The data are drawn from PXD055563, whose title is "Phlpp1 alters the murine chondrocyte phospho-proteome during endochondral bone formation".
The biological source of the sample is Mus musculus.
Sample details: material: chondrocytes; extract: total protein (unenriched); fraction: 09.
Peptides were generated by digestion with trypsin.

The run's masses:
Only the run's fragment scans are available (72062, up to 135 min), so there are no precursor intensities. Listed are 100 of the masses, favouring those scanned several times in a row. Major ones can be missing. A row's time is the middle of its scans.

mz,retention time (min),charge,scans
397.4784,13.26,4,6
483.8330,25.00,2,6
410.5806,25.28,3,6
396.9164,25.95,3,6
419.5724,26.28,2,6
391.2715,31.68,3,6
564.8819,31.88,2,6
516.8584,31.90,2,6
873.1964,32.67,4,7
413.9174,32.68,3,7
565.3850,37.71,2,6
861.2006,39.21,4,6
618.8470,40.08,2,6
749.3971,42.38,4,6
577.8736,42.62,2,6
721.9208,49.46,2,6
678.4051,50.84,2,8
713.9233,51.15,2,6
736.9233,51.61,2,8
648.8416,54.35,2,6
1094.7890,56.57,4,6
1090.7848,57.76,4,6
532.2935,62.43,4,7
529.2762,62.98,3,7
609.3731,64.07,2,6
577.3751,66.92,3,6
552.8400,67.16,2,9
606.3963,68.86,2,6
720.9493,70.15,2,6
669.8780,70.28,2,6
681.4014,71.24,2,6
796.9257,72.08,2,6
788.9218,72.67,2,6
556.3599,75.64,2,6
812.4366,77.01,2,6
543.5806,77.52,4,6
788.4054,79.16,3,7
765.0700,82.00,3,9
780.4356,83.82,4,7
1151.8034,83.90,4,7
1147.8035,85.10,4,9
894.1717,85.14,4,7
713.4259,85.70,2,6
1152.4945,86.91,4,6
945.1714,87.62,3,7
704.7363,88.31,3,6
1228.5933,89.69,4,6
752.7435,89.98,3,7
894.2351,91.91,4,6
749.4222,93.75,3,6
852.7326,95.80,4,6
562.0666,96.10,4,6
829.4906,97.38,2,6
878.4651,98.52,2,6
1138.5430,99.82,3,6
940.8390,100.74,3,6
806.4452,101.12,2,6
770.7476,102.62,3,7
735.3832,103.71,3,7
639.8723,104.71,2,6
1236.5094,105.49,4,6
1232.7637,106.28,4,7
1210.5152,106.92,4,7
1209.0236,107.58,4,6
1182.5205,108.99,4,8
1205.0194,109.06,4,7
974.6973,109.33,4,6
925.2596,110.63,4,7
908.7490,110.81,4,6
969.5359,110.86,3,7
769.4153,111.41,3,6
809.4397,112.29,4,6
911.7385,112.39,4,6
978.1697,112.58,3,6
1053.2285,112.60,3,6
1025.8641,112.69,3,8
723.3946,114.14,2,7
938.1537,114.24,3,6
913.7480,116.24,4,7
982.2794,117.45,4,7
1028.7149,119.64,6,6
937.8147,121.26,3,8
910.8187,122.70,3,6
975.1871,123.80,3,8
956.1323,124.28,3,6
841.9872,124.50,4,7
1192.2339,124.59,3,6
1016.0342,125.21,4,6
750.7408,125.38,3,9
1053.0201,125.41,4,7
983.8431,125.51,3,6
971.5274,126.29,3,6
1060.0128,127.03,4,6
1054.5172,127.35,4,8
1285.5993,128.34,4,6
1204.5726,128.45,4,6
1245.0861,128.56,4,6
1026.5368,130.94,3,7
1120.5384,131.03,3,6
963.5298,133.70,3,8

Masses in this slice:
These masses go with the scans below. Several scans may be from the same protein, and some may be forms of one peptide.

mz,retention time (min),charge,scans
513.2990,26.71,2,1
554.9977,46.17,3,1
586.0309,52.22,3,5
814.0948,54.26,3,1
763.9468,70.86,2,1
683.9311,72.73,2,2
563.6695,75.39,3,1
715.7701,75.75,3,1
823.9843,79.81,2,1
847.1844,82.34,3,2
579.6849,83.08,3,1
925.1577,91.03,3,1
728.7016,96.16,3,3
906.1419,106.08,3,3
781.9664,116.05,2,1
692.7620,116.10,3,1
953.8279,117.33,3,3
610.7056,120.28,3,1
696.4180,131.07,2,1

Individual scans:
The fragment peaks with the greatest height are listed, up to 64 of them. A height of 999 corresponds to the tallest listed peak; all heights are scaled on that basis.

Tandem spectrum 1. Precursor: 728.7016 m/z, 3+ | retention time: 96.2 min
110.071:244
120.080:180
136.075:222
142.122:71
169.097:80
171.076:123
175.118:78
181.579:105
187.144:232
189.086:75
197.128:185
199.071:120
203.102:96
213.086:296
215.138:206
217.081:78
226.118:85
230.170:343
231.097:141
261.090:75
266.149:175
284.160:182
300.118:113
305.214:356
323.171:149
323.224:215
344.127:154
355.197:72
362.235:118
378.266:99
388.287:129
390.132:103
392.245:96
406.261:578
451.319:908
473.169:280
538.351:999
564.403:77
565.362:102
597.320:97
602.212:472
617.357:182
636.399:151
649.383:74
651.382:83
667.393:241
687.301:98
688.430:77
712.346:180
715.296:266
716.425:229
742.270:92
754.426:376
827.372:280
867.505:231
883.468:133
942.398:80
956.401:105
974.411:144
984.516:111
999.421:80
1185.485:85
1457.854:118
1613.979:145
Proposed sequence: ITSAPDMEEILTESESK(+304.21)
Confidence: firm
Alternatives: none
Fragment assignments: y1 (451.32) | y2 (538.35) | y3 (667.39) | y4 (754.43) | y5 (883.47) | y6 (984.52) | b2 (215.14) | b9 (974.41) | y3-H2O (649.38) | b2-H2O (197.13) | b3-H2O (284.16) | b4-H2O (355.20) | b9-H2O (956.40) | a2 (187.14) | int(PDM) (344.13) | int(MEE) (390.13) | int(PDME) (473.17) | int(PDMEE) (602.21) | int(PDMEEI) (715.30) | cleaved tag (305.21)

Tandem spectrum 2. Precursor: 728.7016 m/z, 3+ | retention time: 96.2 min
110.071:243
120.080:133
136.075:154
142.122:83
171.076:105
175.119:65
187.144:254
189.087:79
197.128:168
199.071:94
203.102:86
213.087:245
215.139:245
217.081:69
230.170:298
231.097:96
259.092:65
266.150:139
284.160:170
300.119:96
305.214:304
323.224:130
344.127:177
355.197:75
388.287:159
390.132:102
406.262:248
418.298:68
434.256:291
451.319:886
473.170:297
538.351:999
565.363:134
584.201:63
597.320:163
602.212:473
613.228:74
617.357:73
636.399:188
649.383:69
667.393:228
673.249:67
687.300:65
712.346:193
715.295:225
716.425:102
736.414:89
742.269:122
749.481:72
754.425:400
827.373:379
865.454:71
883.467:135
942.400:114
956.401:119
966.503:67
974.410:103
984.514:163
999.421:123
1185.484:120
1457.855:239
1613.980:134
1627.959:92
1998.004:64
The same precursor as scan 1 and at about the same time. Shared peaks include scan 1's b2, b9, y1, y2, y3, y4, y5 and y6.
Proposed sequence: ITSAPDMEEILTESESK(+304.21)
Confidence: firm
Alternatives: none
Fragment assignments: y1 (451.32) | y2 (538.35) | y3 (667.39) | y4 (754.43) | y5 (883.47) | y6 (984.51) | b2 (215.14) | b9 (974.41) | y3-H2O (649.38) | y4-H2O (736.41) | y5-H2O (865.45) | y6-H2O (966.50) | b2-H2O (197.13) | b3-H2O (284.16) | b4-H2O (355.20) | b9-H2O (956.40) | a2 (187.14) | int(TS-H2O) (171.08) | int(TS) (189.09) | int(ES-H2O) (199.07) | int(TE-CO) (203.10) | int(PD) (213.09) | int(ES) (217.08) | int(TE) (231.10) | int(EE) (259.09) | int(PDM) (344.13) | int(MEE) (390.13) | int(PDME) (473.17) | int(PDMEE) (602.21) | int(PDMEEI) (715.30) | cleaved tag (305.21)

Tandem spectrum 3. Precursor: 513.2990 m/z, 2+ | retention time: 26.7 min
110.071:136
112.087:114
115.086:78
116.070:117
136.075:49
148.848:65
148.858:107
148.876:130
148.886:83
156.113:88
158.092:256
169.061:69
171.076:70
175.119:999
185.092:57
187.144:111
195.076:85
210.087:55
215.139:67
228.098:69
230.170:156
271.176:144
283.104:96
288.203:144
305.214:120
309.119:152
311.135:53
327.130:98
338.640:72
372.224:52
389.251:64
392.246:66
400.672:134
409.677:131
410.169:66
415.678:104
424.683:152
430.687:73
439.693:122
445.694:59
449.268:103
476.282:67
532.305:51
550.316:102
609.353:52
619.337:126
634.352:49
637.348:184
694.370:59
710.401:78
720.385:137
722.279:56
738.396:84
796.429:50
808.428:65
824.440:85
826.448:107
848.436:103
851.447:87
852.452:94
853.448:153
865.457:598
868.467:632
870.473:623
Proposed sequence: (+304.21)-SGTSTLR
Confidence: firm
Alternatives: none
Fragment assignments: y1 (175.12) | y2 (288.20) | y3 (389.25) | y4 (476.28) | y6 (634.35) | b1 (392.25) | b2 (449.27) | b3 (550.32) | b4 (637.35) | b5 (738.40) | y1-NH3 (158.09) | y2-NH3 (271.18) | y3-NH3 (372.22) | b3-H2O (532.31) | b4-H2O (619.34) | b5-H2O (720.39) | a4 (609.35) | a5 (710.40) | Imm-R-NH3 (112.09) | cleaved tag (305.21)

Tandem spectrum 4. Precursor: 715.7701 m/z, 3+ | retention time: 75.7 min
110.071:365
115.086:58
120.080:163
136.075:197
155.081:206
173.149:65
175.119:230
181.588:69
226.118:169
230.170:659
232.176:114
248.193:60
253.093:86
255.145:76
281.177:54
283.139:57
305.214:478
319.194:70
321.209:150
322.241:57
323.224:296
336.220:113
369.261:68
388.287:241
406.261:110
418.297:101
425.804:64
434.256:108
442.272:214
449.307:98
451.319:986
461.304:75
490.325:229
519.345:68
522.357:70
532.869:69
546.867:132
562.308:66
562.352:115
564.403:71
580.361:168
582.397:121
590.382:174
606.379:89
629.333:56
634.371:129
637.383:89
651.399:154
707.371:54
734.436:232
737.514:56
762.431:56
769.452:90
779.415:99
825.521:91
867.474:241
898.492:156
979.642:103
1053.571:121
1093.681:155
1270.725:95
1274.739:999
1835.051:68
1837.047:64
Proposed sequence: (+304.21)-K(+304.21)IEISVSEAEK(+304.21)
Confidence: firm
Alternatives: none
Fragment assignments: y1 (451.32) | y2 (580.36) | y3 (651.40) | y5 (867.47) | y7 (1053.57) | b1 (737.51) | b1²⁺ (369.26) | b2²⁺ (425.80) | b3 (979.64) | b3²⁺ (490.33) | b4²⁺ (546.87) | b5²⁺ (590.38) | y2-H2O (562.35) | y3-NH3 (634.37) | y4-H2O (762.43) | cleaved tag (305.21)

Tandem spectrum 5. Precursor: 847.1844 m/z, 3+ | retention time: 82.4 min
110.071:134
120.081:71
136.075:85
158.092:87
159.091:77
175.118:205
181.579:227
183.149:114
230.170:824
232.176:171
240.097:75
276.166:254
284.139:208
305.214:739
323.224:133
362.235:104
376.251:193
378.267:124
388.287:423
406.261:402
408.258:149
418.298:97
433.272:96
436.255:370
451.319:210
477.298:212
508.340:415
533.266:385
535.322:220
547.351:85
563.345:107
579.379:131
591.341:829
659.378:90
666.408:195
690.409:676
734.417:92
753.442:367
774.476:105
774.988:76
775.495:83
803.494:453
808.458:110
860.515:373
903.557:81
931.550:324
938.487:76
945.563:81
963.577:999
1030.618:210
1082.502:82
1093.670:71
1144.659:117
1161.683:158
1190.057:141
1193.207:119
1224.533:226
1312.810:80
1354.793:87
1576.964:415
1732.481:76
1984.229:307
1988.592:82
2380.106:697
Proposed sequence: (+304.21)-TANVLGAVNK(+304.21)PLSSAGK(+304.21)
Confidence: firm
Alternatives: none
Fragment assignments: y1 (451.32) | y2 (508.34) | y3 (579.38) | y4 (666.41) | y5 (753.44) | y7 (963.58) | b1 (406.26) | b2 (477.30) | b3 (591.34) | b4 (690.41) | b5 (803.49) | b6 (860.52) | b7 (931.55) | b8 (1030.62) | b9 (1144.66) | b10 (1576.96) | y7-H2O (945.56) | a1 (378.27) | a3 (563.35) | a5 (775.50) | a7 (903.56) | int(NK(+304.21)) (547.35) | cleaved tag (305.21)

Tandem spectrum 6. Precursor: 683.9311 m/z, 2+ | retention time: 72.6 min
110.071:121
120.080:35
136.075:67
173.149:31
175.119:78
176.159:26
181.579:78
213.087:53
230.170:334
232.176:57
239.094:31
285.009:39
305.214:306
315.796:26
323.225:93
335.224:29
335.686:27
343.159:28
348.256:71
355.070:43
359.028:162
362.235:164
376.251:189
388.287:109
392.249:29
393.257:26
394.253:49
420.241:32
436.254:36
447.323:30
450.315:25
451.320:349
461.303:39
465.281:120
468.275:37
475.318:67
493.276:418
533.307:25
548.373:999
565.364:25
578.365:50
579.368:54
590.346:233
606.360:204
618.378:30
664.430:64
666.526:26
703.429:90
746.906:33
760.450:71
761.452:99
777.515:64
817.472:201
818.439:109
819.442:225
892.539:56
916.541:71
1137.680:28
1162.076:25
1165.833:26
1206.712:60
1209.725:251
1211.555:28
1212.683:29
Proposed sequence: (+304.21)-AVDLNVK(+304.21)
Confidence: firm
Alternatives: none
Fragment assignments: y1 (451.32) | y3 (664.43) | y4 (777.52) | y5 (892.54) | b1 (376.25) | b2 (475.32) | b3 (590.35) | b4 (703.43) | b5 (817.47) | b6 (916.54) | a1 (348.26) | a2 (447.32) | int(DLN) (343.16) | cleaved tag (305.21)

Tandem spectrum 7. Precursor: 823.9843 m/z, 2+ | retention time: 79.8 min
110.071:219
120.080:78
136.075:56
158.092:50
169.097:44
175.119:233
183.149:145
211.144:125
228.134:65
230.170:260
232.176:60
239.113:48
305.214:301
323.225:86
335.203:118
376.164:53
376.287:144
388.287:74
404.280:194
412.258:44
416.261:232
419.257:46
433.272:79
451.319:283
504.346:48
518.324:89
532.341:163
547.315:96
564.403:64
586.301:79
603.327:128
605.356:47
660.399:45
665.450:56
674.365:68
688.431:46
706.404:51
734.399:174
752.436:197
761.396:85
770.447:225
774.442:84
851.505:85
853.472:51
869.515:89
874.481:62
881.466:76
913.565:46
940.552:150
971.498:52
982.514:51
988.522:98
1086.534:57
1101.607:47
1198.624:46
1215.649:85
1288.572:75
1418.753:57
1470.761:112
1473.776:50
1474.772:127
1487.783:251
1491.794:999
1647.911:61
Proposed sequence: (+304.21)-VNSEFTTLK(+304.21)
Confidence: firm
Alternatives: none
Fragment assignments: y1 (451.32) | y2 (564.40) | y3 (665.45) | y5 (913.57) | b1 (404.28) | b2 (518.32) | b3 (605.36) | b4 (734.40) | b5 (881.47) | b6 (982.51) | a1 (376.29) | a4 (706.40) | a5 (853.47) | Imm-F (120.08) | cleaved tag (305.21)
Apparently also in the isolation window: (+304.21)-QNINLSAPIMSR/2 at m/z 824.46, with y1 (175.12) | b2 (547.32) | y5 (603.33) | b3 (660.40) | y6 (674.37) | y7 (761.40) | b4 (774.44) | y8 (874.48) | y9 (988.52) | y10 (1101.61) | y11 (1215.65)

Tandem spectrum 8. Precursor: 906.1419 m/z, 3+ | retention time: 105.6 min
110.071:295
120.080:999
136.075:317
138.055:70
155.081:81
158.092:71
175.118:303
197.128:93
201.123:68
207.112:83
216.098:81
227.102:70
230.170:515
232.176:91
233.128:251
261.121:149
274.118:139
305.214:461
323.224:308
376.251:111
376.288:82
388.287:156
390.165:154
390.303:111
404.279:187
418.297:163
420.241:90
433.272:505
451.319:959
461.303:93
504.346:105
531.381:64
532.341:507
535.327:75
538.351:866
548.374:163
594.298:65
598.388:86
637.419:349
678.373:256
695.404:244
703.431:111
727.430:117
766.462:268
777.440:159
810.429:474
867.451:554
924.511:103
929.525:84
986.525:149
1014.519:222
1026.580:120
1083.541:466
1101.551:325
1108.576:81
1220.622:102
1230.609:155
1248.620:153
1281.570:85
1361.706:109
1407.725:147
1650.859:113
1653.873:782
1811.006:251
Proposed sequence: (+304.21)-QVYDGFSFIGNTGPYEVSK(+304.21)
Confidence: firm
Alternatives: none
Fragment assignments: y1 (451.32) | y2 (538.35) | y3 (637.42) | y4 (766.46) | y5 (929.53) | y6 (1026.58) | b1 (433.27) | b2 (532.34) | b3 (695.40) | b4 (810.43) | b5 (867.45) | b6 (1014.52) | b7 (1101.55) | b8 (1248.62) | b9 (1361.71) | b7-H2O (1083.54) | b8-H2O (1230.61) | a2 (504.35) | a6 (986.53) | a8 (1220.62) | int(GP) (155.08) | int(NT) (216.10) | int(PY-CO) (233.13) | int(PY) (261.12) | int(PYE) (390.17) | Imm-F (120.08) | Imm-Y (136.08) | cleaved tag (305.21)

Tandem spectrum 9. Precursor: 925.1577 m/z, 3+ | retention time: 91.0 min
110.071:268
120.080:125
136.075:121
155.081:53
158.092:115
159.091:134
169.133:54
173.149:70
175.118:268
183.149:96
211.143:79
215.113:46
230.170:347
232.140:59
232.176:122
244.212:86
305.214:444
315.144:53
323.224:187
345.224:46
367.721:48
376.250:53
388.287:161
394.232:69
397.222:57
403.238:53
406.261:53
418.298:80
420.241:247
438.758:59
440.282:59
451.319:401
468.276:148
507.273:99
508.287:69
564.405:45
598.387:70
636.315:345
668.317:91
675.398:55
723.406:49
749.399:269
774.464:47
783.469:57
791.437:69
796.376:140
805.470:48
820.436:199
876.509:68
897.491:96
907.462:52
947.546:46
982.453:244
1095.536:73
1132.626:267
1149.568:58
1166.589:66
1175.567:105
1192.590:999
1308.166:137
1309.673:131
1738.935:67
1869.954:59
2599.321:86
Proposed sequence: (+304.21)-DSELASQNK(+304.21)PLWQC(+57.02)YLGR
Confidence: firm
Alternatives: none
Fragment assignments: y1 (175.12) | y2 (232.14) | y3 (345.22) | y4 (508.29) | y5 (668.32) | y6 (796.38) | y7 (982.45) | y8 (1095.54) | y9 (1192.59) | y11 (1738.94) | b1 (420.24) | b2 (507.27) | b3 (636.32) | b4 (749.40) | b5 (820.44) | b6 (907.46) | b8 (1149.57) | b9²⁺ (791.44) | b17 (2599.32) | y1-NH3 (158.09) | y2-NH3 (215.11) | y9-NH3 (1175.57) | int(PL-CO) (183.15) | int(PL) (211.14) | int(WQ) (315.14) | int(PLW) (397.22) | Imm-Y (136.08) | Imm-W (159.09) | cleaved tag (305.21)

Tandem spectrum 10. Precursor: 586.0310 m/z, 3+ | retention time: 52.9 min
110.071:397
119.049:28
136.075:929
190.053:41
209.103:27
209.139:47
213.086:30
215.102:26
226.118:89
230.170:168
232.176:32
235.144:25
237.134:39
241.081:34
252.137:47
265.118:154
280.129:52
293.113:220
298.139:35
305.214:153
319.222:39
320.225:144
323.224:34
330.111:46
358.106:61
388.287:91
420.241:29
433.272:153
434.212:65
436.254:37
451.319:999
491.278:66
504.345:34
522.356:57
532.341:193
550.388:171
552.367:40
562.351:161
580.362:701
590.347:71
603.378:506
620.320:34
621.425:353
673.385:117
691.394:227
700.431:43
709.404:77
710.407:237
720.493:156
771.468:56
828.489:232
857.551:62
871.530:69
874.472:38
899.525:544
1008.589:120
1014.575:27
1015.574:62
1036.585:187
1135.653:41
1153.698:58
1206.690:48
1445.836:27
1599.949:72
Proposed sequence: (+304.21)-QVAPAGAHVAVK(+304.21)
Confidence: firm
Alternatives: none
Fragment assignments: y1 (451.32) | y2 (550.39) | y3 (621.43) | y4 (720.49) | y5 (857.55) | y9 (1153.70) | b1 (433.27) | b2 (532.34) | b3 (603.38) | b4 (700.43) | b5 (771.47) | b6 (828.49) | b7 (899.53) | b8 (1036.59) | b9 (1135.65) | b10 (1206.69) | a2 (504.35) | a7 (871.53) | a8 (1008.59) | int(AH) (209.10) | int(HV-CO) (209.14) | int(PAG) (226.12) | int(HV) (237.13) | int(PAGAH) (434.21) | Imm-H (110.07) | cleaved tag (305.21)

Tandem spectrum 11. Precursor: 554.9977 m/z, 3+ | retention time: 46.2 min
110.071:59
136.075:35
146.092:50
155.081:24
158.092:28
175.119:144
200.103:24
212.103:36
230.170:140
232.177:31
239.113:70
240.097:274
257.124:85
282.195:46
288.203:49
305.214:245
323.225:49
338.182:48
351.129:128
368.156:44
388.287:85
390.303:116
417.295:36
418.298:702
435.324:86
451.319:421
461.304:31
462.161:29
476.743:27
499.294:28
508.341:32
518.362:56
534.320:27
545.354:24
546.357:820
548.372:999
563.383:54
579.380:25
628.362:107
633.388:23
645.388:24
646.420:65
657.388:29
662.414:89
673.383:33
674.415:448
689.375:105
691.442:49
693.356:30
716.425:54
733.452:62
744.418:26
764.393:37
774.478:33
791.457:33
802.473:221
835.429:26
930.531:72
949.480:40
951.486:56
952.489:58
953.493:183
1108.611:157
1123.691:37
Proposed sequence: (+304.21)-LQQQQANPK(+304.21)
Confidence: firm
Alternatives: none
Fragment assignments: y1 (451.32) | y2 (548.37) | y3 (662.41) | y4 (733.45) | b1 (418.30) | b2 (546.36) | b3 (674.42) | b4 (802.47) | b5 (930.53) | y3-NH3 (645.39) | y4-NH3 (716.43) | b3-NH3 (657.39) | a1 (390.30) | a2 (518.36) | a3 (646.42) | a4 (774.48) | int(QA) (200.10) | int(NP) (212.10) | int(QQ) (257.12) | cleaved tag (305.21)
Apparently also in the isolation window: (+304.21)-DMAAAAVR/2 at m/z 554.81, with y1 (175.12) | y7 (689.38) | b4 (693.36) | b5 (764.39) | b6 (835.43)

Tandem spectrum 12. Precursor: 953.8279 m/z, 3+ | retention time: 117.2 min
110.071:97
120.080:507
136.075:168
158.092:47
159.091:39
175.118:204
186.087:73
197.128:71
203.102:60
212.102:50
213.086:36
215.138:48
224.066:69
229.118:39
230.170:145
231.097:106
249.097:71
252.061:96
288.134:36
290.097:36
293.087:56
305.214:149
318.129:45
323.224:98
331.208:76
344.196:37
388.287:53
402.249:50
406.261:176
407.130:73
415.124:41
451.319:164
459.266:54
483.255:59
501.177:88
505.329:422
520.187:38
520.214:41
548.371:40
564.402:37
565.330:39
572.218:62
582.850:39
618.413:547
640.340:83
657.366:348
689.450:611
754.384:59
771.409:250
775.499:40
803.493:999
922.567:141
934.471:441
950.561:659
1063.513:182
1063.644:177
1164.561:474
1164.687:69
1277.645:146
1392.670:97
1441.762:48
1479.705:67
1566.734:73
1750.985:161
Proposed sequence: (+304.21)-TVLANFLTESSDITEYNPTQGVR
Confidence: firm
Alternatives: none
Fragment assignments: y1 (175.12) | y3 (331.21) | y4 (459.27) | y6 (657.37) | y7 (771.41) | y8 (934.47) | y9 (1063.51) | y10 (1164.56) | y11 (1277.65) | y12 (1392.67) | y13 (1479.71) | y14 (1566.73) | b1 (406.26) | b2 (505.33) | b3 (618.41) | b4 (689.45) | b5 (803.49) | b6 (950.56) | b7 (1063.64) | b8 (1164.69) | y1-NH3 (158.09) | y6-NH3 (640.34) | y7-NH3 (754.38) | a5 (775.50) | a6 (922.57) | int(AN) (186.09) | int(LT-H2O) (197.13) | int(TE-CO) (203.10) | int(NP) (212.10) | int(TE-H2O) (213.09) | int(LT) (215.14) | int(DI) (229.12) | int(TE) (231.10) | int(SSD) (290.10) | int(TES) (318.13) | int(PTQGV) (483.26) | Imm-F (120.08) | Imm-Y (136.08) | cleaved tag (305.21)

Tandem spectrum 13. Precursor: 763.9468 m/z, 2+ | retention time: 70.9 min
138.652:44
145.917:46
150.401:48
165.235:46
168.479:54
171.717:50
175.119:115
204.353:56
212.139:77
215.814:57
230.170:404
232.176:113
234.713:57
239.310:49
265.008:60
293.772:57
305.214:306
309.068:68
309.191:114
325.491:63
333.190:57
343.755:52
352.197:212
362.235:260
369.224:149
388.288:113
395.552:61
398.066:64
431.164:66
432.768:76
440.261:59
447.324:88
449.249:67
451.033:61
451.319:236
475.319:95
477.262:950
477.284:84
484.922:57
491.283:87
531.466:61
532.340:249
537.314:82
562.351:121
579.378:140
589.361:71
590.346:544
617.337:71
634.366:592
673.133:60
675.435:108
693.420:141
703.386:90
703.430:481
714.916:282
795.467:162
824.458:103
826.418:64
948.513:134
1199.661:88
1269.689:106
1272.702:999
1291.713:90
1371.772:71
Proposed sequence: (+304.21)-GDILMNQK(+304.21)
Confidence: firm
Alternatives: none
Fragment assignments: y1 (451.32) | y2 (579.38) | y3 (693.42) | y4 (824.46) | b1 (362.24) | b2 (477.26) | b3 (590.35) | b4 (703.43) | b6 (948.51) | a3 (562.35) | a4 (675.44) | cleaved tag (305.21)

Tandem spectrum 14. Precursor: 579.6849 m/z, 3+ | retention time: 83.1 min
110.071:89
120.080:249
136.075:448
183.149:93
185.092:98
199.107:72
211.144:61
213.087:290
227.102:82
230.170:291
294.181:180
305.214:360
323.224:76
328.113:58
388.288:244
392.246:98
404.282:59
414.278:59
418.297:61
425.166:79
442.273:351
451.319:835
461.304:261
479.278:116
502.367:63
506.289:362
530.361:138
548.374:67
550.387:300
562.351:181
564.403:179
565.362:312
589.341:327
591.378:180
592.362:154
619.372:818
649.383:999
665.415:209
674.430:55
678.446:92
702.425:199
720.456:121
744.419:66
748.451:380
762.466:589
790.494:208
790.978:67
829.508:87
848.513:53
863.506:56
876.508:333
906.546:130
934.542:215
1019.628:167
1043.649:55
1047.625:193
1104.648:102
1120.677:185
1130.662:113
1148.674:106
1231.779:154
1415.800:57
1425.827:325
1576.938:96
Proposed sequence: (+304.21)-SNLPLTEINK(+304.21)
Confidence: firm
Alternatives: none
Fragment assignments: y1 (451.32) | y2 (565.36) | y3 (678.45) | b1 (392.25) | b2 (506.29) | b3 (619.37) | b5 (829.51) | a3 (591.38) | cleaved tag (305.21)

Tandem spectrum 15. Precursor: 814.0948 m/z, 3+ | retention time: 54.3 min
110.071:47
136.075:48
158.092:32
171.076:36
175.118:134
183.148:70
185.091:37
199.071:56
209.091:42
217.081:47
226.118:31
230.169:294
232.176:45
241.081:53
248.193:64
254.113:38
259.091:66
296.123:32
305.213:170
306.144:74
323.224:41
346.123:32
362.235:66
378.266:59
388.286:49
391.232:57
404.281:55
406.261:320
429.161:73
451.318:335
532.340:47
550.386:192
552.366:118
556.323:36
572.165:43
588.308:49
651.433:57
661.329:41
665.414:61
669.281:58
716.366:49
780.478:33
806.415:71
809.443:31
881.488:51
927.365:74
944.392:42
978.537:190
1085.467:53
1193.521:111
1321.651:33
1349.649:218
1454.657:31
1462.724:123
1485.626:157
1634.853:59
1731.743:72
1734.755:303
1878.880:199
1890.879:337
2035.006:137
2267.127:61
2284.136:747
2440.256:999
Proposed sequence: (+304.21)-TP(+15.99)GTEEREEIPSEDVK(+304.21)
Confidence: fair
Alternatives: none
Fragment assignments: y1 (451.32) | y2 (550.39) | y3 (665.41) | y5 (881.49) | y6 (978.54) | y11 (1634.85) | y15 (2035.01) | b1 (406.26) | b5 (806.42) | b9 (1349.65) | b10 (1462.72) | b14 (1890.88) | a1 (378.27) | a9 (1321.65) | precursor (2440.26) | int(PSED) (429.16) | cleaved tag (305.21)

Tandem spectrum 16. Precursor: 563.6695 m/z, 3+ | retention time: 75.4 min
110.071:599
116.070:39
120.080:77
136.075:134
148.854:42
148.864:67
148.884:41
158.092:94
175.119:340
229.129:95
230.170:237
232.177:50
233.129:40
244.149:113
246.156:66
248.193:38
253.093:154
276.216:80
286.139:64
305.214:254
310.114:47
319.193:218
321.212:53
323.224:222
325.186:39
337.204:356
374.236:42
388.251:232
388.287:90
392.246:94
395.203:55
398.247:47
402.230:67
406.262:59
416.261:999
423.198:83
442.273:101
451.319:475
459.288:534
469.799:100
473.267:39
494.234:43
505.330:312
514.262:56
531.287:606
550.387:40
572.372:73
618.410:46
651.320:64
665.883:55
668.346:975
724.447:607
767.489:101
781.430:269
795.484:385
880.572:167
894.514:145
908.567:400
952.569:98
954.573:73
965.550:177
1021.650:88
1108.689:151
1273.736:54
Proposed sequence: (+304.21)-FESLLAC(+57.02)LK(+304.21)
Confidence: fair
Alternatives: none
Fragment assignments: y1 (451.32) | y3 (724.45) | y4 (795.48) | y4²⁺ (398.25) | y5 (908.57) | y6 (1021.65) | y7 (1108.69) | b3 (668.35) | b4 (781.43) | b5 (894.51) | b6 (965.55) | Imm-F (120.08)

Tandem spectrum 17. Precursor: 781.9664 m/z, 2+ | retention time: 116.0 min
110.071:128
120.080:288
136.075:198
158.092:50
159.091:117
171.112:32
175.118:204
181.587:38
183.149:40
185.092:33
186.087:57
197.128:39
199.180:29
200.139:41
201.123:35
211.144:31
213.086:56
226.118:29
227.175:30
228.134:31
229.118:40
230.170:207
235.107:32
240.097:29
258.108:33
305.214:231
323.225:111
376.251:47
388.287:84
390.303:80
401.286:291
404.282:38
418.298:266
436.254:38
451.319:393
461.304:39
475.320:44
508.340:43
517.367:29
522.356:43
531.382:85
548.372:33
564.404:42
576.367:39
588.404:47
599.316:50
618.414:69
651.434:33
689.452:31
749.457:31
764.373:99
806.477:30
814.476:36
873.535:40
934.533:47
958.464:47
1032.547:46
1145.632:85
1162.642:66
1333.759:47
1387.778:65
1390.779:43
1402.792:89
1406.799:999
Proposed sequence: (+304.21)-LLSMGQLDLLR
Confidence: firm
Alternatives: none
Fragment assignments: y1 (175.12) | y3 (401.29) | y7 (814.48) | y9 (1032.55) | y10 (1145.63) | b1 (418.30) | b2 (531.38) | b3 (618.41) | b4 (749.46) | b5 (806.48) | b6 (934.53) | b8 (1162.64) | y1-NH3 (158.09) | a1 (390.30) | cleaved tag (305.21)

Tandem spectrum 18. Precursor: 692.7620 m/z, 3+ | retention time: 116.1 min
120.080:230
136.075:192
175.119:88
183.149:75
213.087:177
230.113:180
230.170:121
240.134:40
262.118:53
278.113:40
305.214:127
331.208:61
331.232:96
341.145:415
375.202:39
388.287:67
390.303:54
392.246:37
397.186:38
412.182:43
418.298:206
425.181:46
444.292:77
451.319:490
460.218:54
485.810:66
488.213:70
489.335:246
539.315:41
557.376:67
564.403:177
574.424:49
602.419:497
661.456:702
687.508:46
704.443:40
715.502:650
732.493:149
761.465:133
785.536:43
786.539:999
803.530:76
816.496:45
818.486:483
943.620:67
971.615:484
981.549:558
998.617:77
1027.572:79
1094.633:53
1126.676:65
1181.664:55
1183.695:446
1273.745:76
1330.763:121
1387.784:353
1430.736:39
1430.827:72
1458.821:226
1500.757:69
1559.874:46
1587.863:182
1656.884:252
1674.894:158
Proposed sequence: (+304.21)-IALLAPDQFAAPLK(+304.21)
Confidence: firm
Alternatives: none
Fragment assignments: y1 (451.32) | y2 (564.40) | y3 (661.46) | y3²⁺ (331.23) | y4 (732.49) | y5 (803.53) | b1 (418.30) | b2 (489.34) | b3 (602.42) | b4 (715.50) | b5 (786.54) | b7 (998.62) | b8 (1126.68) | b9 (1273.75) | a1 (390.30) | a3 (574.42) | a4 (687.51) | int(PD) (213.09) | int(AAP) (240.13) | int(PDQ) (341.15) | int(APDQ) (412.18) | int(PDQF) (488.21) | Imm-F (120.08) | cleaved tag (305.21)

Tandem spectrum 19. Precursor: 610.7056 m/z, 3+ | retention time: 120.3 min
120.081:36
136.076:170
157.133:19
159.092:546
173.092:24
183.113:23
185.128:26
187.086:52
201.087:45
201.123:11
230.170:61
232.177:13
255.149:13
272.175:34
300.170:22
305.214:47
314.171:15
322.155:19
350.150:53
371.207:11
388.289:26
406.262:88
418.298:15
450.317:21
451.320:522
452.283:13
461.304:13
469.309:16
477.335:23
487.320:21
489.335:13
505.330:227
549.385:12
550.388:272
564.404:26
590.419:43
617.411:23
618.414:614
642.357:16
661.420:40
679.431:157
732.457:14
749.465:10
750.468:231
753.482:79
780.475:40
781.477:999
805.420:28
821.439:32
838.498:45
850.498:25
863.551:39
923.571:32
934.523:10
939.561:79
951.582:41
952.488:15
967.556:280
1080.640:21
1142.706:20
Proposed sequence: (+304.21)-TVIYWLAEVK(+304.21)
Confidence: firm
Alternatives: none
Fragment assignments: y1 (451.32) | y2 (550.39) | y3 (679.43) | y4 (750.47) | y5 (863.55) | b1 (406.26) | b2 (505.33) | b3 (618.41) | b4 (781.48) | b5 (967.56) | b6 (1080.64) | y3-H2O (661.42) | y4-H2O (732.46) | b2-H2O (487.32) | a2 (477.34) | a3 (590.42) | a4 (753.48) | a5 (939.56) | int(LA-CO) (157.13) | int(AE-CO) (173.09) | int(LA) (185.13) | int(AE) (201.09) | int(WL-CO) (272.18) | int(WL) (300.17) | int(LAE) (314.17) | int(YW-CO) (322.16) | int(YW) (350.15) | int(WLA) (371.21) | Imm-Y (136.08) | Imm-W (159.09) | cleaved tag (305.21)

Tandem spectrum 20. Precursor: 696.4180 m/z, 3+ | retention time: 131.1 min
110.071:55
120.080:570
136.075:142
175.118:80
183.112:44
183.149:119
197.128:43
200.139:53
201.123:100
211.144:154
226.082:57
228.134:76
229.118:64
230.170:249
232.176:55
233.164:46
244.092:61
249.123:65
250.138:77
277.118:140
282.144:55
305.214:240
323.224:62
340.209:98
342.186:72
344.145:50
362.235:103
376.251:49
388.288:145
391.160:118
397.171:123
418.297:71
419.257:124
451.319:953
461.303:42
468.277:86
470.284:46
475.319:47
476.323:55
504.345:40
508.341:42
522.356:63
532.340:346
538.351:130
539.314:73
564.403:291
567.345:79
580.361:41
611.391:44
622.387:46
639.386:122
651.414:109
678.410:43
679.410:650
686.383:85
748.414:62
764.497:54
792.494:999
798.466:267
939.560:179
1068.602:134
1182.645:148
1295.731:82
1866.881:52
Proposed sequence: (+304.21)-NLFIFENLIDLK(+304.21)
Confidence: firm
Alternatives: none
Fragment assignments: y1 (451.32) | y2 (564.40) | y9³⁺ (470.28) | b1 (419.26) | b2 (532.34) | b3 (679.41) | b4 (792.49) | b5 (939.56) | b6 (1068.60) | b7 (1182.65) | b8 (1295.73) | a2 (504.35) | a3 (651.41) | a4 (764.50) | int(NL-CO) (200.14) | int(ID-CO) (201.12) | int(EN-H2O) (226.08) | int(NL) (228.13) | int(ID) (229.12) | int(EN) (244.09) | int(FE-CO) (249.12) | int(FE) (277.12) | int(FEN) (391.16) | Imm-F (120.08) | cleaved tag (305.21)

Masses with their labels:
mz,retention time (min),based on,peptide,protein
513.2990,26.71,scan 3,(+304.21)-SGTSTLR,Pds5b
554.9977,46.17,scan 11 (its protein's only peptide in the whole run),(+304.21)-LQQQQANPK(+304.21),Urb2 (rests on one peptide)
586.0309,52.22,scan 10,(+304.21)-QVAPAGAHVAVK(+304.21),Nol9
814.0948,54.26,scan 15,(+304.21)-TP(+15.99)GTEEREEIPSEDVK(+304.21) (uncertain),"Tmtc3, if the peptide is right"
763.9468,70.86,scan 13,(+304.21)-GDILMNQK(+304.21),Tmtc3
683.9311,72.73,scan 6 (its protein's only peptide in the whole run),(+304.21)-AVDLNVK(+304.21),Mipep (rests on one peptide)
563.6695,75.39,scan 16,(+304.21)-FESLLAC(+57.02)LK(+304.21) (uncertain),"Pds5b, if the peptide is right"
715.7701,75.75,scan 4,(+304.21)-K(+304.21)IEISVSEAEK(+304.21),Snx4
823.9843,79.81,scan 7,(+304.21)-VNSEFTTLK(+304.21),Nol9
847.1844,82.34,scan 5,(+304.21)-TANVLGAVNK(+304.21)PLSSAGK(+304.21),Pds5b
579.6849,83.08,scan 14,(+304.21)-SNLPLTEINK(+304.21),Polr3f
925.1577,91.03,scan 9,(+304.21)-DSELASQNK(+304.21)PLWQC(+57.02)YLGR,Pds5b
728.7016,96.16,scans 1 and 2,ITSAPDMEEILTESESK(+304.21),Tsnax
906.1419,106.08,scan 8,(+304.21)-QVYDGFSFIGNTGPYEVSK(+304.21),Tsnax
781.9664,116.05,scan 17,(+304.21)-LLSMGQLDLLR,Polr3f
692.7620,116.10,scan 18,(+304.21)-IALLAPDQFAAPLK(+304.21),Pds5b
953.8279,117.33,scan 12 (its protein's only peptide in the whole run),(+304.21)-TVLANFLTESSDITEYNPTQGVR,Ift22 (rests on one peptide)
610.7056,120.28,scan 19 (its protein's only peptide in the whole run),(+304.21)-TVIYWLAEVK(+304.21),Nudt2 (rests on one peptide)
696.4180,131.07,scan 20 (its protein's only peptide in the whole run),(+304.21)-NLFIFENLIDLK(+304.21),Prkdc (rests on one peptide)

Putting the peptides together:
- Scans 1, 2 and 8: 2 peptides of Translin-associated protein X (Tsnax, Q9QZE7). These scans cover residues 77-93 and 223-241 of its 290 residues.
- Scans 3, 5, 9 and 18: 4 peptides of Sister chromatid cohesion protein PDS5 homolog B (Pds5b, Q4VA53). These scans cover residues 304-321, 773-786, 846-852 and 1127-1143 of its 1446 residues. Scan 16 may belong here too.
- Scans 7 and 10: 2 peptides of Polynucleotide 5'-hydroxyl-kinase NOL9 (Nol9, Q3TZX8). These scans cover residues 64-75 and 273-281 of its 714 residues.
- Scans 14 and 17: 2 peptides of DNA-directed RNA polymerase III subunit RPC6 (Polr3f, Q921X6). These scans cover residues 57-67 and 116-125 of its 316 residues.